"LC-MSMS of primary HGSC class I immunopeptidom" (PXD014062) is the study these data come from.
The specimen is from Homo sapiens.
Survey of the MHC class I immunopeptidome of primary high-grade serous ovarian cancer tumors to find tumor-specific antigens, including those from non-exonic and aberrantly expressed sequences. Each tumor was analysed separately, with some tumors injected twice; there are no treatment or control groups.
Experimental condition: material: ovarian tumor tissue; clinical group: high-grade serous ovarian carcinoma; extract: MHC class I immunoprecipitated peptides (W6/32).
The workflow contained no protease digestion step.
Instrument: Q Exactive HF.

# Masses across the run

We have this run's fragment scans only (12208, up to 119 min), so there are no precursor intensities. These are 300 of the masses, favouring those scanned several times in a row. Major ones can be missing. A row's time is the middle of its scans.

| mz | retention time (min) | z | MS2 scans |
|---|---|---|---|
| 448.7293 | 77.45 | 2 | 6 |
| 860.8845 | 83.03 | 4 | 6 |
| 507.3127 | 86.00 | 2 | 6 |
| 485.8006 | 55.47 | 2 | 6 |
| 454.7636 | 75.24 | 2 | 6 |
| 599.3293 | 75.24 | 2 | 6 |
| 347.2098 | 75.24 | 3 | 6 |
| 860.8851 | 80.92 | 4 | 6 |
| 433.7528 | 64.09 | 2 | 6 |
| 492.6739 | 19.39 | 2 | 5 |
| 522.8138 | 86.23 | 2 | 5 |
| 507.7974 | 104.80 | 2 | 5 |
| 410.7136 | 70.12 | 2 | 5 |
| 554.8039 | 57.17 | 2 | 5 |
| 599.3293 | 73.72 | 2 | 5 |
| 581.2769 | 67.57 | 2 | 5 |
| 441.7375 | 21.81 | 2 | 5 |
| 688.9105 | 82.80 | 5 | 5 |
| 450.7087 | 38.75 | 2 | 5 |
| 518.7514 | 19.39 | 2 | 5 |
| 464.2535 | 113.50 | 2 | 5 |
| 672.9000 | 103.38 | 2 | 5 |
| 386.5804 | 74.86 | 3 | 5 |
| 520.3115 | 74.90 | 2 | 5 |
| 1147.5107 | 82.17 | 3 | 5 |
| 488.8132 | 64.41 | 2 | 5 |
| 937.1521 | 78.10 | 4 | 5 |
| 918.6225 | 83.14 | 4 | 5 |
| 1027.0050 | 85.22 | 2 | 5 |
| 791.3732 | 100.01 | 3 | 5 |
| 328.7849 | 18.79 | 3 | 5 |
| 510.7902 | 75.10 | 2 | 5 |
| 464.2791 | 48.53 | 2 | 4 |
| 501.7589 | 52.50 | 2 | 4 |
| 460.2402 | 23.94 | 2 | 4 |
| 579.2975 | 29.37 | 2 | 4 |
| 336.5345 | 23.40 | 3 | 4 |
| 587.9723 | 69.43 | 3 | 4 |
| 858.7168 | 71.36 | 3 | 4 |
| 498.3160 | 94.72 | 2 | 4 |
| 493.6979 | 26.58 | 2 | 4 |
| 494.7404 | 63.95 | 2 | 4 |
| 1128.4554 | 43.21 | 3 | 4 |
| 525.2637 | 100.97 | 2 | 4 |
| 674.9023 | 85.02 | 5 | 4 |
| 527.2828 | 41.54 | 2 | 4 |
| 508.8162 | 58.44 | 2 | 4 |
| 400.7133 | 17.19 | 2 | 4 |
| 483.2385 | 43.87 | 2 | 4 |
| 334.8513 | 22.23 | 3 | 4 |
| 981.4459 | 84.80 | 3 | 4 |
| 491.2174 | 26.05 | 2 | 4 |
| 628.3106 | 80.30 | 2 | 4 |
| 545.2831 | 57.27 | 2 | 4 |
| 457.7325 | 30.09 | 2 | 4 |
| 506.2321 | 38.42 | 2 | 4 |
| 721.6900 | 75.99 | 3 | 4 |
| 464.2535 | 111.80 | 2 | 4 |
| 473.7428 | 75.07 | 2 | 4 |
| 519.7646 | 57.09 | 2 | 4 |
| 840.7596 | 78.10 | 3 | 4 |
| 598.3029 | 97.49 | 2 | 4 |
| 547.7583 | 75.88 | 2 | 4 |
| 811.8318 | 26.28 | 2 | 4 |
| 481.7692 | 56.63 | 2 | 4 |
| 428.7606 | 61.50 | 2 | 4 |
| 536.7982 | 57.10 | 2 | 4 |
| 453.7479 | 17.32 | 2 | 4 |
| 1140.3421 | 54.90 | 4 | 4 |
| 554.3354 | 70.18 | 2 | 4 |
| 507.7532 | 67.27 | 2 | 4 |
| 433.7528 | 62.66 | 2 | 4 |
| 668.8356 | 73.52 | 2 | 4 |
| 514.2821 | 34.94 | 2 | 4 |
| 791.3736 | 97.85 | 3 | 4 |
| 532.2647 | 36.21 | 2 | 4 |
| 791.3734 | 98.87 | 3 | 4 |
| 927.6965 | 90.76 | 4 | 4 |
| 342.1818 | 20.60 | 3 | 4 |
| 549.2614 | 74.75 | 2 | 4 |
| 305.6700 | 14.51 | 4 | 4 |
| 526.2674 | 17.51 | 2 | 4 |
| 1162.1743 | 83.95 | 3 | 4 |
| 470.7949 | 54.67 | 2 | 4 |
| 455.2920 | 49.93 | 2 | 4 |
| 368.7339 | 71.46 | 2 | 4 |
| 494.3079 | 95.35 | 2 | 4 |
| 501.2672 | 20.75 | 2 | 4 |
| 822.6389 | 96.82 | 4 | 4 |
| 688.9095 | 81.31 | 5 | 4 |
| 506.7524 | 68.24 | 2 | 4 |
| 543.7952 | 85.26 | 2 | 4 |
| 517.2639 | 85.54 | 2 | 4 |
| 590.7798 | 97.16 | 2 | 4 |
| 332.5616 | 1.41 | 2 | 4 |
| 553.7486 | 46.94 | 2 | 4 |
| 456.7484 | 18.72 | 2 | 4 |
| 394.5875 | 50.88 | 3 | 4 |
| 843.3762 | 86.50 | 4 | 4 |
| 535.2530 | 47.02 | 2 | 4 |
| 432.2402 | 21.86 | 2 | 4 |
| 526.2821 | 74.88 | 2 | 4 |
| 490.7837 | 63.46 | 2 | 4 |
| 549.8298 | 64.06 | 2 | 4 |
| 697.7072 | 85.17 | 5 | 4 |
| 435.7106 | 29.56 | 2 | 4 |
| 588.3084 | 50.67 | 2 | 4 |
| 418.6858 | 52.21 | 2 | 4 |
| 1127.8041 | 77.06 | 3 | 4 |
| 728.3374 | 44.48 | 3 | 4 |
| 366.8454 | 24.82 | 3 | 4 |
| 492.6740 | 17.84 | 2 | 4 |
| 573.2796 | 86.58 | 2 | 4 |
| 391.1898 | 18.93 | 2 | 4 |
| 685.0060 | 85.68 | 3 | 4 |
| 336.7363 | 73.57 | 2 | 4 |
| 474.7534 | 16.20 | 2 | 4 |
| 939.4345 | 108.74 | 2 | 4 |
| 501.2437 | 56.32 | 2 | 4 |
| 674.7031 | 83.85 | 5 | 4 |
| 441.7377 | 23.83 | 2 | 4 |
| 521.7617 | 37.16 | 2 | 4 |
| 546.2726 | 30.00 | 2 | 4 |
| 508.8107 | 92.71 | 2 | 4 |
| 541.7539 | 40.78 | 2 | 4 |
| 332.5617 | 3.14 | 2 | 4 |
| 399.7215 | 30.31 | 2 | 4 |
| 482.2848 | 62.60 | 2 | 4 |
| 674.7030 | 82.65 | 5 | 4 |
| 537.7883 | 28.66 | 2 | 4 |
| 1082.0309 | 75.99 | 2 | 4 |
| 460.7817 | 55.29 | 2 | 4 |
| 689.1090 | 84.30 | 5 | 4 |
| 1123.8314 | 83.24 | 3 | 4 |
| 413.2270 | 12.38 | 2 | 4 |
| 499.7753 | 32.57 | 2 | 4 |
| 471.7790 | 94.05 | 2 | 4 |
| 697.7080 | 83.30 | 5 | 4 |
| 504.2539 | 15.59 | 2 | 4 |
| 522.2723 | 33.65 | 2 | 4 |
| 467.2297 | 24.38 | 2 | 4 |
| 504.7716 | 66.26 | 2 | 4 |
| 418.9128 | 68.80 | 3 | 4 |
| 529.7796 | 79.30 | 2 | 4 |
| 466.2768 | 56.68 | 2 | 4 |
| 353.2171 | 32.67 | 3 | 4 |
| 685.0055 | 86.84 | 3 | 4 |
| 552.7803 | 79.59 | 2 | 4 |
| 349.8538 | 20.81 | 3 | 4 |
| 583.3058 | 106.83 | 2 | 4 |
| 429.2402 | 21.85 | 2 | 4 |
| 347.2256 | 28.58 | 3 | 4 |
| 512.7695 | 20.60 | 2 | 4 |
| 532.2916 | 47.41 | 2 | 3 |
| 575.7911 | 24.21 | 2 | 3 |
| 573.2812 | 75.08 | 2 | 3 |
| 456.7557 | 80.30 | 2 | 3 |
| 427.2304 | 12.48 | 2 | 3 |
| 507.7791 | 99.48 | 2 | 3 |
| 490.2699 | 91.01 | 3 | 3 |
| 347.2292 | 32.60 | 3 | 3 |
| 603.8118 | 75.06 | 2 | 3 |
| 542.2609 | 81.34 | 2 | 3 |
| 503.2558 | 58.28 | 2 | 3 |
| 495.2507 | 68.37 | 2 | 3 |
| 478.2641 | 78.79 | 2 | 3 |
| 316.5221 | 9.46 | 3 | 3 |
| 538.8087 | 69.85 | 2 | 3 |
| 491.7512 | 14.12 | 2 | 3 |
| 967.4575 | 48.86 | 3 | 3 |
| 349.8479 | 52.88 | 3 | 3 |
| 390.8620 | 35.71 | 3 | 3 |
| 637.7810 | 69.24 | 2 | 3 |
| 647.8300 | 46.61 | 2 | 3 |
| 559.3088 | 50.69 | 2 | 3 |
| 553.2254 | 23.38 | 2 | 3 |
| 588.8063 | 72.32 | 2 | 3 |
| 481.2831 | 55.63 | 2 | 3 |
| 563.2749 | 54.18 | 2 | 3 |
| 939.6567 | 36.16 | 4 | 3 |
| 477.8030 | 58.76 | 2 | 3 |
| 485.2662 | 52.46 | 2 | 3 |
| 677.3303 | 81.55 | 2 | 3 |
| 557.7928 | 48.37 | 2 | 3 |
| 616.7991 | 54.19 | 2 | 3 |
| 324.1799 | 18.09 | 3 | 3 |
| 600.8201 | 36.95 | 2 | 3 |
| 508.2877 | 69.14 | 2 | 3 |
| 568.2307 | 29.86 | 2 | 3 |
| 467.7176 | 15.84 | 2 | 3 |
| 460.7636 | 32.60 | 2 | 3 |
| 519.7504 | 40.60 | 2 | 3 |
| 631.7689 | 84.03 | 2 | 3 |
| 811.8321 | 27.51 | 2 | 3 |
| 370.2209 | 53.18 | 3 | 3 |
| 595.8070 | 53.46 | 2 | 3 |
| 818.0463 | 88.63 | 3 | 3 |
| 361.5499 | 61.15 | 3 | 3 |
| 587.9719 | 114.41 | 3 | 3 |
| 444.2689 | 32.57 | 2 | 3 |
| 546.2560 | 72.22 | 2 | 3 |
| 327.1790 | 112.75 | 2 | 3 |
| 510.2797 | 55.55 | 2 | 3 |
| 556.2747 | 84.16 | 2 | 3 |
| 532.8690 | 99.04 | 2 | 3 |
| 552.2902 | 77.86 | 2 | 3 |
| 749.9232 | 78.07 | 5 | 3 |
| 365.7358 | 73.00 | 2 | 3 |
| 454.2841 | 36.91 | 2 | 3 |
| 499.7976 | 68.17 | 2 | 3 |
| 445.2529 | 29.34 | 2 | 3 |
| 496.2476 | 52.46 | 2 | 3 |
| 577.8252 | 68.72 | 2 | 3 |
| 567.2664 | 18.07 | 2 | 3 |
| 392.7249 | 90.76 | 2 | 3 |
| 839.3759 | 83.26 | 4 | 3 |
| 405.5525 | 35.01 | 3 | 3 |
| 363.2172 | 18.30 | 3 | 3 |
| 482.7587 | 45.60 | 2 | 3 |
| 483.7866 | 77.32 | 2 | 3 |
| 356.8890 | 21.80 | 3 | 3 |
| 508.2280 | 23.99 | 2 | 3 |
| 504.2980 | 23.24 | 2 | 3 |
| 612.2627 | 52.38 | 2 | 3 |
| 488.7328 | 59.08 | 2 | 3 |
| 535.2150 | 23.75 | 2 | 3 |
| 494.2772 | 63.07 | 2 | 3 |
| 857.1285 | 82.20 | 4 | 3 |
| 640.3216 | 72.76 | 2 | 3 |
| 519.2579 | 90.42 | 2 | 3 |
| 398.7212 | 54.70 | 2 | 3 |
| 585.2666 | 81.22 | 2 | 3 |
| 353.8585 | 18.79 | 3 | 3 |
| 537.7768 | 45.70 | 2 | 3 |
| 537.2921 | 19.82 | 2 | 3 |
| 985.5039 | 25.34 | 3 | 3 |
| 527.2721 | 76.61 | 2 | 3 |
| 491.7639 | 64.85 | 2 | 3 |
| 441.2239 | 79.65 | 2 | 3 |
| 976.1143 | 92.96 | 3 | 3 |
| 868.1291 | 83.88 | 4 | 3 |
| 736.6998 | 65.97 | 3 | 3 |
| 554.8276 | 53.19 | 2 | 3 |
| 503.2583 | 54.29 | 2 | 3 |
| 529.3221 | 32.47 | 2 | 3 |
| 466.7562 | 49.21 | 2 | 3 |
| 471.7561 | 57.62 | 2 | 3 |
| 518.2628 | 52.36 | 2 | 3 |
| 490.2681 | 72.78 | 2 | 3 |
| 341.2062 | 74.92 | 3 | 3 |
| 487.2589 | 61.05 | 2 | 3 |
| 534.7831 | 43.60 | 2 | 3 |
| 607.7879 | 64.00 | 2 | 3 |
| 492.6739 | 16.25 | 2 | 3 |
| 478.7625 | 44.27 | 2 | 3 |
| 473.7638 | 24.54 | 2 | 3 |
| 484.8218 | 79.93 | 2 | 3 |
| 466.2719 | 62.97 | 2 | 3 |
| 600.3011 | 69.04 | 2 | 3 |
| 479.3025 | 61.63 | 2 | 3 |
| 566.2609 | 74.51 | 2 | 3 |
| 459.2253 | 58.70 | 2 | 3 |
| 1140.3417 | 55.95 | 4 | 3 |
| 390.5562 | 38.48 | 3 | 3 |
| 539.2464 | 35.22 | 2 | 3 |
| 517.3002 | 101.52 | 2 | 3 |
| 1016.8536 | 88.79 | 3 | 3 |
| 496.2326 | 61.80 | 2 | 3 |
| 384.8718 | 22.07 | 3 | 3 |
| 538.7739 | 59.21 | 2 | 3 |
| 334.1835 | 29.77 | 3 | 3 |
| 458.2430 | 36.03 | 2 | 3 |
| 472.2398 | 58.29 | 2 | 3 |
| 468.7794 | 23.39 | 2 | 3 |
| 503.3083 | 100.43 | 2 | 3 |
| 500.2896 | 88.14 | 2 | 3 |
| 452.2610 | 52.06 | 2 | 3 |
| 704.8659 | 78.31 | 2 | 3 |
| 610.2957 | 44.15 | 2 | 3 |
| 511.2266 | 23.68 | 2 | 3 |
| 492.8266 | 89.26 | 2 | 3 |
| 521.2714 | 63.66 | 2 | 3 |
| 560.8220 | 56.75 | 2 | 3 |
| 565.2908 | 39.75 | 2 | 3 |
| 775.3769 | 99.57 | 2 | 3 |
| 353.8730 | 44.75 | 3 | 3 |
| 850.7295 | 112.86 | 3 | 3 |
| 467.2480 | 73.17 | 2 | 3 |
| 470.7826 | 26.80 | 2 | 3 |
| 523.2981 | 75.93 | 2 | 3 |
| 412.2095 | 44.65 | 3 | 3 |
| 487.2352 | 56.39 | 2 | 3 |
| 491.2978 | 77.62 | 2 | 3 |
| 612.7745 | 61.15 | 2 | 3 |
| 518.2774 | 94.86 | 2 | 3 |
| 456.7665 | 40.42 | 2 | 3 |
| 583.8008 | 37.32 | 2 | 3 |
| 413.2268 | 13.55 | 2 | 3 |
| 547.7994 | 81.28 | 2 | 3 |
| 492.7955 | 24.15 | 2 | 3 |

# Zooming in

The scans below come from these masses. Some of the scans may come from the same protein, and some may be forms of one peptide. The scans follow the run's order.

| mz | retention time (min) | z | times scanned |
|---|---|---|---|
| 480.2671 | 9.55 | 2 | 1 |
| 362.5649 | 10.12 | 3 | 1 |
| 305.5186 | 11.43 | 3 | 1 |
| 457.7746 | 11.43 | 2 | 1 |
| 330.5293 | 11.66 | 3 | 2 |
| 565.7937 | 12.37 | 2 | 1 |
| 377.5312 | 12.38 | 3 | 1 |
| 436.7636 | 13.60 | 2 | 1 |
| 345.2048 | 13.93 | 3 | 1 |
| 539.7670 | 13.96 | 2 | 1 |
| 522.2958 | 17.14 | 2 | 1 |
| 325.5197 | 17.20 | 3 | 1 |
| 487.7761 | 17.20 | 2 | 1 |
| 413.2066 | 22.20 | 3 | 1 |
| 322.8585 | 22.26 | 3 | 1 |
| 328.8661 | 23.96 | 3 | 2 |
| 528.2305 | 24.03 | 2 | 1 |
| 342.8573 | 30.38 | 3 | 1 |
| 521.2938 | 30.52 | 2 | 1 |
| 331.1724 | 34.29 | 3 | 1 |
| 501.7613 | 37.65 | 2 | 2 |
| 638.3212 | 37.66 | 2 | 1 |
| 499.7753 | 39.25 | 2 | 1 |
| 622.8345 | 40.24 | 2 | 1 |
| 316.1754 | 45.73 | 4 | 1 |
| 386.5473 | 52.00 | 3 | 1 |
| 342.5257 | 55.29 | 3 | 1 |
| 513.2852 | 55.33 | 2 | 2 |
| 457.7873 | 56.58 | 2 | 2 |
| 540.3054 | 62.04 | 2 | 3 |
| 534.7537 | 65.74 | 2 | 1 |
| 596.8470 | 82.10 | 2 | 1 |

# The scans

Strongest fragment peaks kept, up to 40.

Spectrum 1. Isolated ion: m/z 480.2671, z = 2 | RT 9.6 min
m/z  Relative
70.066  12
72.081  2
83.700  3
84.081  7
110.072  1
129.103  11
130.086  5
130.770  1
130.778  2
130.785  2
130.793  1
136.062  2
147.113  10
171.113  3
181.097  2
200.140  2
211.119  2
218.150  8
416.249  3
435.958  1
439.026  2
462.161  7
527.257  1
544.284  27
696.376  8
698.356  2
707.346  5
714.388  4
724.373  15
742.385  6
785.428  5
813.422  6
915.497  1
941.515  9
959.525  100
Peaks accounted for:
70.066 → Imm-P
84.081 → Imm-K-NH3
129.103 → y1-H2O
130.086 → y1-NH3
147.113 → y1
200.140 → y2-H2O
211.119 → b2-NH3
218.150 → y2
416.249 → y4
527.257 → b5-NH3
544.284 → b5
714.388 → a7
724.373 → b7-H2O
742.385 → b7
785.428 → a8
813.422 → b8
959.525 → p
Matches:
#1 ARTTNPTAK 90%
From: Talin-1 (TLN1, Q9Y490)

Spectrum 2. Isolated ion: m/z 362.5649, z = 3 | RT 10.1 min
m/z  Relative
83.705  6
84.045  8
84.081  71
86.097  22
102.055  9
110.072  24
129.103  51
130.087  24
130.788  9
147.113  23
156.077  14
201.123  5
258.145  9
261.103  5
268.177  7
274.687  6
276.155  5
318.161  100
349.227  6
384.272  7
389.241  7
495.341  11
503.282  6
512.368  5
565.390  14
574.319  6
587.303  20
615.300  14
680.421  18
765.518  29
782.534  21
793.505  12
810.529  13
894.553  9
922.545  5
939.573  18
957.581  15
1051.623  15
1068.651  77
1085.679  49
Peaks accounted for:
84.045 → Imm-E-H2O
84.081 → Imm-K-NH3
86.097 → Imm-L/I
102.055 → Imm-E
129.103 → y1-H2O
130.087 → y1-NH3
147.113 → y1
258.145 → y2-H2O
268.177 → b2-NH3
276.155 → y2
349.227 → b6²⁺
384.272 → b3
389.241 → y3
495.341 → b4-NH3
503.282 → y4
512.368 → b4
565.390 → b5-H2O
574.319 → y5
680.421 → b6-NH3
782.534 → a7
793.505 → b7-NH3
810.529 → b7
922.545 → b8-NH3
939.573 → b8
957.581 → y8
1085.679 → p
Matches:
#1 KRVKANLEK 99%
From: Myosin-9 (MYH9, P35579)

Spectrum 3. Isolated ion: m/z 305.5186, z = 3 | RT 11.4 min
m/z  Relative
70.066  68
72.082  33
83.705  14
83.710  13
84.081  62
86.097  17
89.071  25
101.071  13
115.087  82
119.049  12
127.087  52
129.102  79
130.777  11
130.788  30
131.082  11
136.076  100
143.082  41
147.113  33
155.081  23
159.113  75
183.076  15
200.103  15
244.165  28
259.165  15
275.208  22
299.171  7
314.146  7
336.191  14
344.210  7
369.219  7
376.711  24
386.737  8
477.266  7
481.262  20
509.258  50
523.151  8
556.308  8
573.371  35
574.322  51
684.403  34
Peaks accounted for:
84.081 → Imm-K-NH3
86.097 → Imm-L/I
101.071 → Imm-Q
115.087 → a2
129.102 → y1-H2O
143.082 → b2
147.113 → y1
275.208 → y2
299.171 → NAI internal
314.146 → AQN internal
386.737 → y7²⁺
573.371 → y5
684.403 → y6-NH3
Matches:
#1 AAAQNAIKK 99%
From: Talin-1 (TLN1, Q9Y490) (or a close relative)

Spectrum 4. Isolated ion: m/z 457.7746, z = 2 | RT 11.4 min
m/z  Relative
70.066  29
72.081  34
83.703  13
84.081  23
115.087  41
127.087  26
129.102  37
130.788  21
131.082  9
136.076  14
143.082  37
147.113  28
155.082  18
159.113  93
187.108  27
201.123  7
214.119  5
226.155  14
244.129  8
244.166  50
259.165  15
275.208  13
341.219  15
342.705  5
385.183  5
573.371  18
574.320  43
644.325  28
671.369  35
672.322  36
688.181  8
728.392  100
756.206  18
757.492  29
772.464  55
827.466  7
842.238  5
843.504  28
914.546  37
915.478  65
The same neutral mass as scan 3, at another charge and at about the same time. Recurring here: scan 3's b2, y1, y2 and y5.
Peaks accounted for:
84.081 → Imm-K-NH3
115.087 → a2
129.102 → y1-H2O
143.082 → b2
147.113 → y1
214.119 → b3
275.208 → y2
342.705 → y6-NH3²⁺
385.183 → AAQN internal
573.371 → y5
772.464 → y7
843.504 → y8
914.546 → p
Matches:
#1 AAAQNAIKK 99%
From: Talin-1 (TLN1, Q9Y490) (or a close relative)
Likely co-fragmented peptide: SVGPPSKDK [z=2] - b2 187.108, b3 244.129, y5 574.320, y6 671.369, y7 728.392, y8 827.466

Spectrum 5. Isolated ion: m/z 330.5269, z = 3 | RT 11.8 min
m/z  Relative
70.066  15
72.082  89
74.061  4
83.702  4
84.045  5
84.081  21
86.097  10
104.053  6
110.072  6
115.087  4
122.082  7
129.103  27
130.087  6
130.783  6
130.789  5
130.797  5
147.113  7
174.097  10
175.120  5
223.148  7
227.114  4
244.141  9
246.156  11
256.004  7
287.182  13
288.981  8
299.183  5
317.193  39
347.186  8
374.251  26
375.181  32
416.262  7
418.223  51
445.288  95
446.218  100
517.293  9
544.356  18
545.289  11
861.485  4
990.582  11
Peaks accounted for:
72.082 → Imm-V
74.061 → y1²⁺
84.081 → Imm-K-NH3
104.053 → Imm-M
129.103 → y1-H2O
130.087 → y1-NH3
147.113 → y1
223.148 → y4²⁺
227.114 → b2-NH3
244.141 → b2
299.183 → AAR internal
347.186 → a3
374.251 → y3
375.181 → b3
418.223 → a4
445.288 → y4
446.218 → b4
517.293 → a5
544.356 → y5
545.289 → b5
Matches:
#1 RSMAVAARK 99%
From: Myosin-9 (MYH9, P35579)

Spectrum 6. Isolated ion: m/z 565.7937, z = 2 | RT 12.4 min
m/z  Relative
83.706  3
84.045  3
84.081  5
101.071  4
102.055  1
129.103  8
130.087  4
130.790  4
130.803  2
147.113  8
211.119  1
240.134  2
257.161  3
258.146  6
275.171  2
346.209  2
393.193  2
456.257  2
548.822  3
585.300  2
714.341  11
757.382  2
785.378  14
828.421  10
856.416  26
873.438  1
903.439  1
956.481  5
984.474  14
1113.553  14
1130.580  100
Peaks accounted for:
84.045 → Imm-E-H2O
84.081 → Imm-K-NH3
101.071 → Imm-Q
102.055 → Imm-E
129.103 → y1-H2O
130.087 → y1-NH3
147.113 → y1
211.119 → b2-NH3
257.161 → y2-H2O
258.146 → y2-NH3
275.171 → y2
346.209 → y3
393.193 → b7²⁺
456.257 → b4
585.300 → b5
714.341 → b6
757.382 → a7
785.378 → b7
828.421 → a8
856.416 → b8
903.439 → y8
956.481 → a9
984.474 → b9
1130.580 → p
Matches:
#1 ARVEEEAAQK 99%
From: Myosin-9 (MYH9, P35579)

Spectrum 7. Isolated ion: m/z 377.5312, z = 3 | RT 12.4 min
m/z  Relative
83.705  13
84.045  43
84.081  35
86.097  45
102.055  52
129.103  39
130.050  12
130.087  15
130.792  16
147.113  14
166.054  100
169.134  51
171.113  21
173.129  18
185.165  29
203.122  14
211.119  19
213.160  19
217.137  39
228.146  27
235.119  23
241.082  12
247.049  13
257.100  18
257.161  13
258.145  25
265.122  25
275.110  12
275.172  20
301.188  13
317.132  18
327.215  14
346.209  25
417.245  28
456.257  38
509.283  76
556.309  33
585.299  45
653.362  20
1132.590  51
Same neutral mass as scan 6, at another charge and at about the same time. The peaks in common include that scan's b4, b5, y1, y2 and y3.
Peaks accounted for:
84.045 → Imm-E-H2O
84.081 → Imm-K-NH3
102.055 → Imm-E
129.103 → y1-H2O
130.087 → y1-NH3
147.113 → y1
211.119 → b2-NH3
228.146 → b2
257.161 → y2-H2O
258.145 → y2-NH3
275.172 → y2
327.215 → b3
346.209 → y3
417.245 → y4
456.257 → b4
585.299 → b5
Matches:
#1 ARVEEEAAQK 99%
From: Myosin-9 (MYH9, P35579)

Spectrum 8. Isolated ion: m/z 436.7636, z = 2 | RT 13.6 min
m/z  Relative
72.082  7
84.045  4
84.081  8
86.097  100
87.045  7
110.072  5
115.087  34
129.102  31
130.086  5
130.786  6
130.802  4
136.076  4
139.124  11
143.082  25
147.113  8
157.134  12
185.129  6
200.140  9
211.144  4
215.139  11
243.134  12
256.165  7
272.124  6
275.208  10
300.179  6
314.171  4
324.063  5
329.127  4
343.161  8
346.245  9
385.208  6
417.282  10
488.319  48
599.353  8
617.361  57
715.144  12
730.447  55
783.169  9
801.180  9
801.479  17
Peaks accounted for:
84.045 → Imm-E-H2O
84.081 → Imm-K-NH3
86.097 → Imm-L/I
115.087 → a2
129.102 → y1-H2O
130.086 → y1-NH3
143.082 → b2
147.113 → y1
157.134 → AI-CO internal
185.129 → AI internal
200.140 → AK internal
215.139 → IE-CO internal
243.134 → IE internal
256.165 → b3
272.124 → EAA internal
275.208 → y2
300.179 → y6-H2O²⁺
314.171 → AIE internal
343.161 → EAAA internal
346.245 → y3
385.208 → b4
417.282 → y4
488.319 → y5
599.353 → y6-H2O
617.361 → y6
730.447 → y7
801.479 → y8
Matches:
#1 AAIEAAAKK 99%
From: Talin-1 (TLN1, Q9Y490)

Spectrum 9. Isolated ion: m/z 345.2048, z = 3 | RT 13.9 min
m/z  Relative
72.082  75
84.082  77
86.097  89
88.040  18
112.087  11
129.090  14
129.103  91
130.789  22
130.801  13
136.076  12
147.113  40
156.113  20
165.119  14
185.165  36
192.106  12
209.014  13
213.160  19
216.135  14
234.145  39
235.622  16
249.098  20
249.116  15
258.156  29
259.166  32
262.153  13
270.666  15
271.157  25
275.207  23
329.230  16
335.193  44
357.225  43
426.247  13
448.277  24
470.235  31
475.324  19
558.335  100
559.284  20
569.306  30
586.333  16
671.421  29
Peaks accounted for:
72.082 → Imm-V
84.082 → Imm-K-NH3
86.097 → Imm-L/I
88.040 → Imm-D
112.087 → Imm-R-NH3
129.103 → y1-H2O
147.113 → y1
258.156 → b2
275.207 → y2
329.230 → a3
357.225 → b3
426.247 → b4-H2O
475.324 → y4
559.284 → b5
Matches:
#1 RTVSDSIKK 99%
From: Talin-1 (TLN1, Q9Y490)

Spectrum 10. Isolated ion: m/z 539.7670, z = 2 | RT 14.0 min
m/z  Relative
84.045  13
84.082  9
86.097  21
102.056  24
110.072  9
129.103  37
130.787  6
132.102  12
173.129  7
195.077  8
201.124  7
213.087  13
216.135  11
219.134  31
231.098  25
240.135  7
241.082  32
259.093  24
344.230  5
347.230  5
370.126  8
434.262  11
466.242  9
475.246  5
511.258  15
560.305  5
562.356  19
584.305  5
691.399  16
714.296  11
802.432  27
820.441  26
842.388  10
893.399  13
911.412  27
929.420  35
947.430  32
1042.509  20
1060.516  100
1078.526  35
Peaks accounted for:
84.045 → Imm-E-H2O
84.082 → Imm-K-NH3
86.097 → Imm-L/I
102.056 → a1
132.102 → y1
201.124 → y2-H2O
216.135 → KS internal
219.134 → y2
231.098 → a2
241.082 → b2-H2O
259.093 → b2
344.230 → KSK internal
347.230 → y3
370.126 → b3-H2O
434.262 → y4
466.242 → y8-H2O²⁺
475.246 → y8²⁺
562.356 → y5
691.399 → y6
714.296 → b6-H2O
802.432 → y7-H2O
820.441 → y7
842.388 → b7-H2O
929.420 → b8-H2O
947.430 → b8
1078.526 → p
Matches:
#1 EEEEKSKSL 99%
From: Myosin-9 (MYH9, P35579)

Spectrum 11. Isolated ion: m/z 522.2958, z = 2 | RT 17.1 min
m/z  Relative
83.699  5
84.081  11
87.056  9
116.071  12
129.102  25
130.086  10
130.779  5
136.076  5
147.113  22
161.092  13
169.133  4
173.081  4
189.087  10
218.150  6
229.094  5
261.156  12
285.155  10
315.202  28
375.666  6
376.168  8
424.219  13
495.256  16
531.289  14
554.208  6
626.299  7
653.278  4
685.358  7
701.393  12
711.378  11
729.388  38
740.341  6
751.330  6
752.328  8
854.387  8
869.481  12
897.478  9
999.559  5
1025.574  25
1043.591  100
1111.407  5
Peaks accounted for:
84.081 → Imm-K-NH3
129.102 → y1-H2O
130.086 → y1-NH3
147.113 → y1
218.150 → y2
315.202 → y3
531.289 → b5
701.393 → a7
711.378 → b7-H2O
729.388 → b7
869.481 → a9
897.478 → b9
1043.591 → p
Matches:
#1 SRSTVPTPAK 90%
From: Neuroepithelial cell-transforming gene 1 protein (NET1, Q7Z628)
Likely co-fragmented peptide: STNNMAYNK [z=2] - b2 189.087, y2 261.156, y3 424.219, y4 495.256, y5 626.299, y6 740.341, y7 854.387

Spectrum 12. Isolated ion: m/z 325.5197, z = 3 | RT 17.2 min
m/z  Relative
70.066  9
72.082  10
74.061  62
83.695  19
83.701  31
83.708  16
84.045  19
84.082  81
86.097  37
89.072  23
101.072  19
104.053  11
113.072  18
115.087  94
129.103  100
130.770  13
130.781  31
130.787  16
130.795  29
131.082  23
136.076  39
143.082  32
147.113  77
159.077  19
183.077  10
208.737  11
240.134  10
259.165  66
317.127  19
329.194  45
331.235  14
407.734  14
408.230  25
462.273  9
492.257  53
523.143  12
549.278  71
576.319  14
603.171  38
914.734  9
Peaks accounted for:
74.061 → y1²⁺
84.045 → Imm-Q-NH3
84.082 → Imm-K-NH3
86.097 → Imm-L/I
101.072 → Imm-Q
104.053 → Imm-M
115.087 → a2
129.103 → y1-H2O
143.082 → b2
147.113 → y1
317.127 → NMA internal
331.235 → y3
408.230 → y7-NH3²⁺
462.273 → y4
576.319 → y5
Matches:
#1 AAQKNMALK 99%
From: Myosin-9 (MYH9, P35579)

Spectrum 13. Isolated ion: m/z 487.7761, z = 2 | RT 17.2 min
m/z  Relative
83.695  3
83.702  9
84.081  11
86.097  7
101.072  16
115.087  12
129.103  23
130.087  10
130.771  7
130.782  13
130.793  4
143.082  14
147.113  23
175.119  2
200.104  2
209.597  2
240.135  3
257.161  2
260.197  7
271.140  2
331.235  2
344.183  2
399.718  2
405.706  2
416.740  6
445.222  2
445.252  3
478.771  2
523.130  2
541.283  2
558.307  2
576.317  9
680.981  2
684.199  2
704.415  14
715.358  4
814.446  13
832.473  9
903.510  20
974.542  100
The same neutral mass as scan 12, at another charge and at about the same time. The peaks in common include that scan's b2, y1, y3 and y5.
Peaks accounted for:
84.081 → Imm-K-NH3
86.097 → Imm-L/I
101.072 → Imm-Q
115.087 → a2
129.103 → y1-H2O
130.087 → y1-NH3
143.082 → b2
147.113 → y1
260.197 → y2
271.140 → b3
331.235 → y3
416.740 → y7²⁺
445.222 → KNMA internal
445.252 → y4-NH3
478.771 → p-H2O²⁺
576.317 → y5
704.415 → y6
715.358 → b7
832.473 → y7
903.510 → y8
974.542 → p
Matches:
#1 AAQKNMALK 99%
From: Myosin-9 (MYH9, P35579)

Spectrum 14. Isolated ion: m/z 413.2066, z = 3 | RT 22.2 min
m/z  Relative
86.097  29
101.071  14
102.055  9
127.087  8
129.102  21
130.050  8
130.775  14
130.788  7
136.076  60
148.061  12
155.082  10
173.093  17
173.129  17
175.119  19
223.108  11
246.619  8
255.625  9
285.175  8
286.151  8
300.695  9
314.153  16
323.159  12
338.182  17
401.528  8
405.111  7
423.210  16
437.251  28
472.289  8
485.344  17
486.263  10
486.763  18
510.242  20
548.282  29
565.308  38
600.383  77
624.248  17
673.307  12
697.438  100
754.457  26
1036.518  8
Peaks accounted for:
101.071 → Imm-Q
102.055 → a1
136.076 → Imm-Y
175.119 → y1
246.619 → b4-H2O²⁺
255.625 → b4²⁺
286.151 → b2
338.182 → y2
423.210 → b3
437.251 → y3
510.242 → b4
548.282 → y4-NH3
565.308 → y4
673.307 → b5
Matches:
#1 ERHSYQVYR 99%
From: Neuroepithelial cell-transforming gene 1 protein (NET1, Q7Z628)

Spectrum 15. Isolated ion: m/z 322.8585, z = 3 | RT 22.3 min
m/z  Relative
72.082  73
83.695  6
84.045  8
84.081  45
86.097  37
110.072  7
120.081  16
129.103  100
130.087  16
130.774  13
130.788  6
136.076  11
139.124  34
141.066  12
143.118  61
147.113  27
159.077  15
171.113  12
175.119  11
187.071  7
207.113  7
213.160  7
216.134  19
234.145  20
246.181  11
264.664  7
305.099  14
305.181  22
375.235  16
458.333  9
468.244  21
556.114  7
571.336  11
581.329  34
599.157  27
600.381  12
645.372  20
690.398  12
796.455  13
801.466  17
Peaks accounted for:
72.082 → Imm-V
84.081 → Imm-K-NH3
86.097 → Imm-L/I
129.103 → y1-H2O
130.087 → y1-NH3
136.076 → Imm-Y
141.066 → AS-H2O internal
143.118 → a2
147.113 → y1
159.077 → AS internal
171.113 → b2
216.134 → y2-H2O
234.145 → y2
305.181 → y3
468.244 → y4
581.329 → y5
796.455 → y7
Matches:
#1 AVSKLYASK 99%
From: Charged multivesicular body protein 3 (CHMP3, Q9Y3E7)

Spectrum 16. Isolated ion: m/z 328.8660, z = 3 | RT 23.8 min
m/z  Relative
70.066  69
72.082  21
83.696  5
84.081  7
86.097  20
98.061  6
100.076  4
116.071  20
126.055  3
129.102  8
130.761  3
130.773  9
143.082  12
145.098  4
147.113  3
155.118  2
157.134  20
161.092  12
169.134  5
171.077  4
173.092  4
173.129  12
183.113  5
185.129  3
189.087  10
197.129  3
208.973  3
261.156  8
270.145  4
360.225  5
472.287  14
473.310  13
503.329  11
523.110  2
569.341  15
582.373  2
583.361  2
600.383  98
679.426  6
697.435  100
Peaks accounted for:
70.066 → Imm-P
72.082 → Imm-V
84.081 → Imm-K-NH3
86.097 → Imm-L/I
129.102 → y1-H2O
147.113 → y1
161.092 → a2
169.134 → VP-CO internal
171.077 → b2-H2O
189.087 → b2
197.129 → VP internal
270.145 → b3-H2O
503.329 → y4
582.373 → y5-H2O
583.361 → y5-NH3
600.383 → y5
679.426 → y6-H2O
697.435 → y6
Matches:
#1 STVPPSLRK 99%
From: Cyclic AMP-dependent transcription factor ATF-6 beta (ATF6B, Q99941)

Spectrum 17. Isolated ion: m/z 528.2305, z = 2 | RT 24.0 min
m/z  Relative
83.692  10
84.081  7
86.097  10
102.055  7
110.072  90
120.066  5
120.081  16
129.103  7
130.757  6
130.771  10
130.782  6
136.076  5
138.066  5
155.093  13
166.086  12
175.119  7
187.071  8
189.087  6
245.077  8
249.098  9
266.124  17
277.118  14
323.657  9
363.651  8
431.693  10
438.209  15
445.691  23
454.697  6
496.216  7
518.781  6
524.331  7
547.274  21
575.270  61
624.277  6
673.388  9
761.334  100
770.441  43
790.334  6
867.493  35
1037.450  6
Peaks accounted for:
102.055 → Imm-E
110.072 → Imm-H
120.081 → Imm-F
166.086 → y1
187.071 → AD internal
245.077 → DE internal
249.098 → b2-NH3
266.124 → b2
277.118 → y2-H2O
323.657 → b6²⁺
438.209 → b4
445.691 → b8²⁺
547.274 → a5
575.270 → b5
761.334 → b7
790.334 → y7
Matches:
#1 HQTAHADEF 99%
From: STEAP1 protein (STEAP1, Q9UHE8)

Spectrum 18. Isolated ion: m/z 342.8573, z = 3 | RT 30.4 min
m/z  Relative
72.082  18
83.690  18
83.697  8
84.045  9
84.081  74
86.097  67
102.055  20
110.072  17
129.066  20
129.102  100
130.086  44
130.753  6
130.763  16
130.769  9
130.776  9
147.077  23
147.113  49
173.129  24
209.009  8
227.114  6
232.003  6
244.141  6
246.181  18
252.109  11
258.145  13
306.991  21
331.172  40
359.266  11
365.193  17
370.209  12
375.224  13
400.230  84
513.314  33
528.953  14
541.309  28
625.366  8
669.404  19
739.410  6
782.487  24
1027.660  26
Peaks accounted for:
72.082 → Imm-V
84.045 → Imm-E-H2O
84.081 → Imm-K-NH3
86.097 → Imm-L/I
102.055 → Imm-E
110.072 → Imm-H
129.102 → y1-H2O
130.086 → y1-NH3
147.077 → a2
147.113 → y1
258.145 → y2-H2O
365.193 → LNH internal
370.209 → y6²⁺
375.224 → y3
625.366 → y5
739.410 → y6
Matches:
#1 SSLNHIVEK 99%
From: Integrator complex subunit 3 (INTS3, Q68E01)
Likely co-fragmented peptide: SRSPLKIVK [z=3] - b2 244.141, y2 246.181, b3 331.172, y3 359.266, b5 541.309, b6 669.404, b7 782.487

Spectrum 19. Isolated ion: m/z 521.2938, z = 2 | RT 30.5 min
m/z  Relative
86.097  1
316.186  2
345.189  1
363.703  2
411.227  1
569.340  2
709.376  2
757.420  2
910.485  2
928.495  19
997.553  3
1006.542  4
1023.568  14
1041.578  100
Peaks accounted for:
86.097 → Imm-L/I
316.186 → y3
363.703 → b6²⁺
569.340 → y5
709.376 → b6-NH3
757.420 → y7
910.485 → b8
1041.578 → p
Matches:
#1 QRSTPRPSL 90%
From: Mastermind-like protein 2 (MAML2, Q8IZL2)

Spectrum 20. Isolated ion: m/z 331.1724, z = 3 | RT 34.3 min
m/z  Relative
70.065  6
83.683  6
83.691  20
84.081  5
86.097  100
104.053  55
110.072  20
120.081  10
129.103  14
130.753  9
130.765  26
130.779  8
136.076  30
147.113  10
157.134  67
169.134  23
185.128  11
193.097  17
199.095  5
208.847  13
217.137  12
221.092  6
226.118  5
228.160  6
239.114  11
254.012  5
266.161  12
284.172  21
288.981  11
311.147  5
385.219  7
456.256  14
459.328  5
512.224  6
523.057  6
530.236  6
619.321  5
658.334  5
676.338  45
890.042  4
Peaks accounted for:
84.081 → Imm-K-NH3
86.097 → Imm-L/I
104.053 → Imm-M
110.072 → Imm-H
129.103 → y1-H2O
136.076 → Imm-Y
147.113 → y1
157.134 → a2
185.128 → b2
193.097 → GY-CO internal
221.092 → GY internal
226.118 → y6³⁺
239.114 → TH internal
266.161 → y2-H2O
284.172 → y2
385.219 → y3
456.256 → y4
619.321 → y5
658.334 → y6-H2O
676.338 → y6
Matches:
#1 ALMGYATHK 99%
From: Interferon alpha-inducible protein 6 (IFI6, P09912)

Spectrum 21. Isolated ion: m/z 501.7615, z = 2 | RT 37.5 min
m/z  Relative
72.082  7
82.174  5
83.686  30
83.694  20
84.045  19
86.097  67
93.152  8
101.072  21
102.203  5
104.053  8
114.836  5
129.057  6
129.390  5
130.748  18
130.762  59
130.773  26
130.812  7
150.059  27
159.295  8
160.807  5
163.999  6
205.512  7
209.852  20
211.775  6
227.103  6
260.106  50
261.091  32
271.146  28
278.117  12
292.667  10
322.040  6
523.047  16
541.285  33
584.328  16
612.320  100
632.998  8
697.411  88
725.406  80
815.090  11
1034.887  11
Peaks accounted for:
84.045 → Imm-Q-NH3
86.097 → Imm-L/I
101.072 → Imm-Q
104.053 → Imm-M
150.059 → y1
260.106 → y2-H2O
261.091 → y2-NH3
271.146 → b5²⁺
278.117 → y2
541.285 → b5
584.328 → a6
612.320 → b6
697.411 → a7
725.406 → b7
Matches:
#1 ARANQAIQM 99%
From: Talin-1 (TLN1, Q9Y490) (or a close relative)

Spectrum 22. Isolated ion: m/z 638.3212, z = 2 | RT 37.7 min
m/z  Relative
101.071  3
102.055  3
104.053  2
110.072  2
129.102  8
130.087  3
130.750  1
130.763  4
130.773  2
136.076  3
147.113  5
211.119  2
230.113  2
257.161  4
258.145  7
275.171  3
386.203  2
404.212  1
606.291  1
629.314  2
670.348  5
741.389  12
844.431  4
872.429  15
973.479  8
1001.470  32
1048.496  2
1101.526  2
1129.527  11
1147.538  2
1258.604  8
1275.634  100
Peaks accounted for:
101.071 → Imm-Q
102.055 → Imm-E
104.053 → Imm-M
129.102 → y1-H2O
130.087 → y1-NH3
147.113 → y1
211.119 → b2-NH3
257.161 → y2-H2O
258.145 → y2-NH3
275.171 → y2
386.203 → y3-H2O
404.212 → y3
606.291 → y5
629.314 → p-H2O²⁺
670.348 → b6
741.389 → b7
844.431 → a8
872.429 → b8
973.479 → a9
1001.470 → b9
1048.496 → y9
1129.527 → b10
1275.634 → p
Matches:
#1 ARALEEAMEQK 99%
From: Myosin-9 (MYH9, P35579)

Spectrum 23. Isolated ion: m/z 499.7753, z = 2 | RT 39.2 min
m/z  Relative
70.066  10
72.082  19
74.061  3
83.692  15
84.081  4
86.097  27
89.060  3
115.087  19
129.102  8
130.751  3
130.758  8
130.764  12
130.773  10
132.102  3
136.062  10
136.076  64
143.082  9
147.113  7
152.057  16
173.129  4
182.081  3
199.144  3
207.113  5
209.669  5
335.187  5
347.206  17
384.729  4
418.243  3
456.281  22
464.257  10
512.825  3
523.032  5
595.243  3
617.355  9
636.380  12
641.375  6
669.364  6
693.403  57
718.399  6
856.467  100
Peaks accounted for:
84.081 → Imm-K-NH3
86.097 → Imm-L/I
115.087 → a2
136.076 → Imm-Y
143.082 → b2
182.081 → y1
347.206 → y6²⁺
464.257 → y8²⁺
636.380 → y5
693.403 → y6
856.467 → y7
Matches:
#1 AAYGGKLRY 99%
From: Basement membrane-specific heparan sulfate proteoglycan core protein (HSPG2, P98160)

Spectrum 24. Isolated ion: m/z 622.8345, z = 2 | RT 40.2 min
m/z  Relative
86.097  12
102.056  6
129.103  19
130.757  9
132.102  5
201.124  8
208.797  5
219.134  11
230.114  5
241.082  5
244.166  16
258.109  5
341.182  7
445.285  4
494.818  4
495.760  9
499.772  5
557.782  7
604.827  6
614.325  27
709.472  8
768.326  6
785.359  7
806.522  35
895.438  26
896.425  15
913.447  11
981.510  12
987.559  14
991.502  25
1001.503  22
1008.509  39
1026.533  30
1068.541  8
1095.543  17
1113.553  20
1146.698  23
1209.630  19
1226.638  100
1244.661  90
Peaks accounted for:
86.097 → Imm-L/I
102.056 → Imm-E
132.102 → y1
201.124 → y2-H2O
219.134 → y2
230.114 → a2
241.082 → b2-NH3
258.109 → b2
614.325 → p-NH3²⁺
768.326 → b6-NH3
785.359 → b6
895.438 → b7-H2O
896.425 → b7-NH3
913.447 → b7
987.559 → y8
1026.533 → b8
1244.661 → p
Matches:
#1 QEENRQKLSL 99%
From: Myosin-9 (MYH9, P35579)

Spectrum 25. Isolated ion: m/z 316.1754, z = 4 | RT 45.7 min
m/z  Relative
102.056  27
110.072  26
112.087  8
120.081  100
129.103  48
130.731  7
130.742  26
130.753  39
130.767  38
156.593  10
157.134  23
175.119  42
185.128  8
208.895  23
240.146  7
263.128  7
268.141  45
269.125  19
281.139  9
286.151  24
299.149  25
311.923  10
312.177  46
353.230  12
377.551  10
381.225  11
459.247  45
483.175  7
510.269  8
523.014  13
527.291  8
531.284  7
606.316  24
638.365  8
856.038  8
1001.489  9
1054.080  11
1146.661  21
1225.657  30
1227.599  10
Peaks accounted for:
102.056 → a1
110.072 → Imm-H
112.087 → Imm-R-NH3
120.081 → Imm-F
156.593 → y2²⁺
175.119 → y1
268.141 → b2-H2O
269.125 → b2-NH3
286.151 → b2
311.923 → p-NH3⁴⁺
312.177 → y2
381.225 → b3-H2O
459.247 → y3
510.269 → b4-H2O
606.316 → y4
638.365 → b5-H2O
Matches:
#1 ERLEKFFHR 99%
From: Vacuolar fusion protein CCZ1 homolog (CCZ1, P86791)

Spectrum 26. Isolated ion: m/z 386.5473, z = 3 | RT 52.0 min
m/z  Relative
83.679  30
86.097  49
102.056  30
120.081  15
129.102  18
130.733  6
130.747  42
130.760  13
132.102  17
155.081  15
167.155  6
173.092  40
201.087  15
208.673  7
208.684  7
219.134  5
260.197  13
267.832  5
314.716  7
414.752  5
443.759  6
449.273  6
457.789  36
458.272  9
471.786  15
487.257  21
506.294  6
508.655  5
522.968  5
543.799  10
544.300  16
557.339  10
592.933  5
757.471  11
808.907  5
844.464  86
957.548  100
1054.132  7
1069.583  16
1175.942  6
Peaks accounted for:
86.097 → Imm-L/I
102.056 → Imm-E
132.102 → y1
173.092 → a2
201.087 → b2
314.716 → y5²⁺
443.759 → y7²⁺
543.799 → y9²⁺
757.471 → y6
957.548 → y8
Matches:
#1 AEAEELRARL 99%
From: Myosin-9 (MYH9, P35579)

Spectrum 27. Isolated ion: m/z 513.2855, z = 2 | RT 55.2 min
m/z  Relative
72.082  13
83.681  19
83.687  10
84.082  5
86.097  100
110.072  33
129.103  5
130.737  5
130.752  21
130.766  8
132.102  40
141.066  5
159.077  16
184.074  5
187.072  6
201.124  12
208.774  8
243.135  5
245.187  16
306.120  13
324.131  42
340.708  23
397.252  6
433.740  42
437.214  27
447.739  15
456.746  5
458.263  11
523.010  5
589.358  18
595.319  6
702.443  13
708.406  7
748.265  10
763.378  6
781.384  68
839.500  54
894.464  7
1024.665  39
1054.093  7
Peaks accounted for:
84.082 → Imm-K-NH3
86.097 → Imm-L/I
110.072 → Imm-H
132.102 → y1
159.077 → a2
187.072 → b2
245.187 → y2
306.120 → b3-H2O
324.131 → b3
437.214 → b4
447.739 → b8²⁺
458.263 → LKTD internal
589.358 → y5
702.443 → y6
763.378 → b7-H2O
781.384 → b7
839.500 → y7
894.464 → b8
Matches:
#1 GEHLKTDLL 99%
From: Myosin-9 (MYH9, P35579)

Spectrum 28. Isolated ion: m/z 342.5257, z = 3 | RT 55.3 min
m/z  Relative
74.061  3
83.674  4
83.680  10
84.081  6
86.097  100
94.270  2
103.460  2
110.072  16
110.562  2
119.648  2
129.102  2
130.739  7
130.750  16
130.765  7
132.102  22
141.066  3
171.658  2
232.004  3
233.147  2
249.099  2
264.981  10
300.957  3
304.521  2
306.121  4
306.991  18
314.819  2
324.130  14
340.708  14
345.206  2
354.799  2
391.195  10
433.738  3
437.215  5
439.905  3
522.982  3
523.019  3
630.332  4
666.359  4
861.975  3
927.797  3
Same neutral mass as scan 27, at another charge and at about the same time. The peaks in common include that scan's b3, b4 and y1.
Peaks accounted for:
74.061 → Imm-T
84.081 → Imm-K-NH3
86.097 → Imm-L/I
110.072 → Imm-H
132.102 → y1
306.121 → b3-H2O
324.130 → b3
391.195 → b7²⁺
437.215 → b4
666.359 → b6
Matches:
#1 GEHLKTDLL 99%
From: Myosin-9 (MYH9, P35579)

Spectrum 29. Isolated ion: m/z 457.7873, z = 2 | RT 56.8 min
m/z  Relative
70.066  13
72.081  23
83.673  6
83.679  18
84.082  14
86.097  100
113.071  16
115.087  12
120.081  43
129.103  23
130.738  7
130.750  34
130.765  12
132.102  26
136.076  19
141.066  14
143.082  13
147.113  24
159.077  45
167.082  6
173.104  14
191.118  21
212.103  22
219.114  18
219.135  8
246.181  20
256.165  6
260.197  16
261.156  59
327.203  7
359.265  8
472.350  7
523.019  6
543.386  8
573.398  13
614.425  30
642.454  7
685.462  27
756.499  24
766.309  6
Peaks accounted for:
72.081 → Imm-V
84.082 → Imm-K-NH3
86.097 → Imm-L/I
115.087 → AA-CO internal
129.103 → y1-H2O
141.066 → b2-H2O
143.082 → AA internal
147.113 → y1
159.077 → b2
212.103 → b3-H2O
256.165 → AAL internal
260.197 → y2
327.203 → AAAL internal
359.265 → y3
472.350 → y4
543.386 → y5
614.425 → y6
685.462 → y7
756.499 → y8
Matches:
#1 ASAAAALVLK 99%
From: Talin-1 (TLN1, Q9Y490)

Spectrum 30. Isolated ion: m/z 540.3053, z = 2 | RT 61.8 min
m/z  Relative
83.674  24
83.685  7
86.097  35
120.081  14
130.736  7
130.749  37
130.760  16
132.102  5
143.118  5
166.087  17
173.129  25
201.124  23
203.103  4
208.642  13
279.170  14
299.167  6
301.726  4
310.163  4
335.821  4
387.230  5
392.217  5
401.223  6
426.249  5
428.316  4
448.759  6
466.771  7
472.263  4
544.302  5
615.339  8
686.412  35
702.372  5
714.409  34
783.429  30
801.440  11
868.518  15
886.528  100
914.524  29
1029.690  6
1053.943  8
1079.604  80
Peaks accounted for:
86.097 → Imm-L/I
120.081 → Imm-F
166.087 → y1
279.170 → y2
299.167 → b5-H2O²⁺
392.217 → b7-H2O²⁺
401.223 → b7²⁺
448.759 → b8-H2O²⁺
544.302 → b4
615.339 → b5
686.412 → a6
714.409 → b6
783.429 → b7-H2O
801.440 → b7
886.528 → a8
914.524 → b8
1079.604 → p
Matches:
#1 MRQKAVSLF 99%
From: Interferon alpha-inducible protein 6 (IFI6, P09912)

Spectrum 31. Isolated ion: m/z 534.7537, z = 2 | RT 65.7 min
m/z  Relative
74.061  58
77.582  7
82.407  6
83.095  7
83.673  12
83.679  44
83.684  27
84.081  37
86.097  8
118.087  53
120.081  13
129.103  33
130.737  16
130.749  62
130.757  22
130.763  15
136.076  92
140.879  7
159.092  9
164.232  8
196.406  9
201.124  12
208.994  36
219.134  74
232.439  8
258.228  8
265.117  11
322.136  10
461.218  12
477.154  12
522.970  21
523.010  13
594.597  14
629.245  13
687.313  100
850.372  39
Peaks accounted for:
74.061 → Imm-T
84.081 → Imm-K-NH3
118.087 → y1
136.076 → Imm-Y
159.092 → Imm-W
201.124 → y2-H2O
219.134 → y2
265.117 → YT internal
687.313 → b6
850.372 → b7
Matches:
#1 KEDAGWYTV 85%
#2 anything else 15%
From: Palladin (PALLD, Q8WX93)

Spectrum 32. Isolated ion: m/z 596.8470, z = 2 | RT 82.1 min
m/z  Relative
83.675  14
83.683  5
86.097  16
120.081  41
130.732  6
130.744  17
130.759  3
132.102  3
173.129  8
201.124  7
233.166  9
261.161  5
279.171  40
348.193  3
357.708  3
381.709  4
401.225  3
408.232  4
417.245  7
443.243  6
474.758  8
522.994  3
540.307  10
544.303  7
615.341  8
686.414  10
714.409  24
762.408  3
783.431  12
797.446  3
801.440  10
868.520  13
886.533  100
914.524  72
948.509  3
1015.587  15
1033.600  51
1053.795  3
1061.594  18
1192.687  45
Relative to scan 30, this peptide measures about 113.08 Da heavier. Shared peaks include that scan's b4, b5, b6, b7, b7²⁺ and b8. Moved by the same mass: scan 30's y1 to 279.171 (y2 here).
Peaks accounted for:
86.097 → Imm-L/I
120.081 → Imm-F
132.102 → y1
173.129 → SL-CO internal
201.124 → SL internal
261.161 → y2-H2O
279.171 → y2
348.193 → SLF internal
357.708 → b6²⁺
401.225 → b7²⁺
544.303 → b4
615.341 → b5
686.414 → a6
714.409 → b6
783.431 → b7-H2O
801.440 → b7
886.533 → a8
914.524 → b8
1033.600 → a9
1061.594 → b9
1192.687 → p
Matches:
#1 MRQKAVSLFL 99%
From: Interferon alpha-inducible protein 6 (IFI6, P09912)

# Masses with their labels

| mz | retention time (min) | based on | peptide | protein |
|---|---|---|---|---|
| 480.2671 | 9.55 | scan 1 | ARTTNPTAK | TLN1 |
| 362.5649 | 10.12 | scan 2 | KRVKANLEK | MYH9 |
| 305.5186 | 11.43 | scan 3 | AAAQNAIKK | TLN1 (or a close relative) |
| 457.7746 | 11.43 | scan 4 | AAAQNAIKK | TLN1 (or a close relative) |
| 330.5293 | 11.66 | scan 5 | RSMAVAARK | MYH9 |
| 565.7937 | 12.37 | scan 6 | ARVEEEAAQK | MYH9 |
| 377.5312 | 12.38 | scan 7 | ARVEEEAAQK | MYH9 |
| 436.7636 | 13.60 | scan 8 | AAIEAAAKK | TLN1 |
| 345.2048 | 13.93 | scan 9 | RTVSDSIKK | TLN1 |
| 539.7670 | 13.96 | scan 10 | EEEEKSKSL | MYH9 |
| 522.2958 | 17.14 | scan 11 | SRSTVPTPAK | NET1 |
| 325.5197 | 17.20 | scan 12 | AAQKNMALK | MYH9 |
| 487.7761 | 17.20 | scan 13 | AAQKNMALK | MYH9 |
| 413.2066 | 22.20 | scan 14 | ERHSYQVYR | NET1 |
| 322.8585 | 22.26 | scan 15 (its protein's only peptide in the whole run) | AVSKLYASK | CHMP3 (rests on one peptide) |
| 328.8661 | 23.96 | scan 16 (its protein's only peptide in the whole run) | STVPPSLRK | ATF6B (rests on one peptide) |
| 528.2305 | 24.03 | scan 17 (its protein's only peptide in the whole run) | HQTAHADEF | STEAP1 (rests on one peptide) |
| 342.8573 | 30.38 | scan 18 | SSLNHIVEK | INTS3 |
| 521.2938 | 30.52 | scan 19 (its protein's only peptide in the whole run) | QRSTPRPSL | MAML2 (rests on one peptide) |
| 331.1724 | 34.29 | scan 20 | ALMGYATHK | IFI6 |
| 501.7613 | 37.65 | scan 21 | ARANQAIQM | TLN1 (or a close relative) |
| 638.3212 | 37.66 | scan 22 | ARALEEAMEQK | MYH9 |
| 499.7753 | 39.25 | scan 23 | AAYGGKLRY | HSPG2 |
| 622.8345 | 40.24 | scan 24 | QEENRQKLSL | MYH9 |
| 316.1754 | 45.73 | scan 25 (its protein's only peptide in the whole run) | ERLEKFFHR | CCZ1 (rests on one peptide) |
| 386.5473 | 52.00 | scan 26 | AEAEELRARL | MYH9 |
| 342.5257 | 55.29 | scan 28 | GEHLKTDLL | MYH9 |
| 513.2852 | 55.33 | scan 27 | GEHLKTDLL | MYH9 |
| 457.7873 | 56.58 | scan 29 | ASAAAALVLK | TLN1 |
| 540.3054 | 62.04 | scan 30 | MRQKAVSLF | IFI6 |
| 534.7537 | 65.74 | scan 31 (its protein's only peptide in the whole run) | KEDAGWYTV | PALLD (rests on one peptide) |
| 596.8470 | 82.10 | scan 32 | MRQKAVSLFL | IFI6 |

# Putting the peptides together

- Scans 1, 3, 4, 8, 9, 21 and 29: 6 peptides of Talin-1 (TLN1, Q9Y490). These scans cover residues 676-685, 903-911, 1468-1476, 1514-1522, 1638-1646 and 2314-2322 of its 2541 residues. 2 of the peptides could also come from a close relative.
- Scans 2, 5, 6, 7, 10, 12, 13, 22, 24, 26, 27 and 28: 9 peptides of Myosin-9 (MYH9, P35579). These scans cover residues 285-293, 897-906, 1010-1018, 1090-1104, 1209-1217, 1318-1327, 1482-1492 and 1605-1613 of its 1960 residues.
- Scans 11 and 14: 2 peptides of Neuroepithelial cell-transforming gene 1 protein (NET1, Q7Z628). These scans cover residues 140-149 and 420-428 of its 596 residues.
- Scans 20, 30 and 32: 3 peptides of Interferon alpha-inducible protein 6 (IFI6, P09912). These scans cover residues 1-10 and 113-121 of its 130 residues.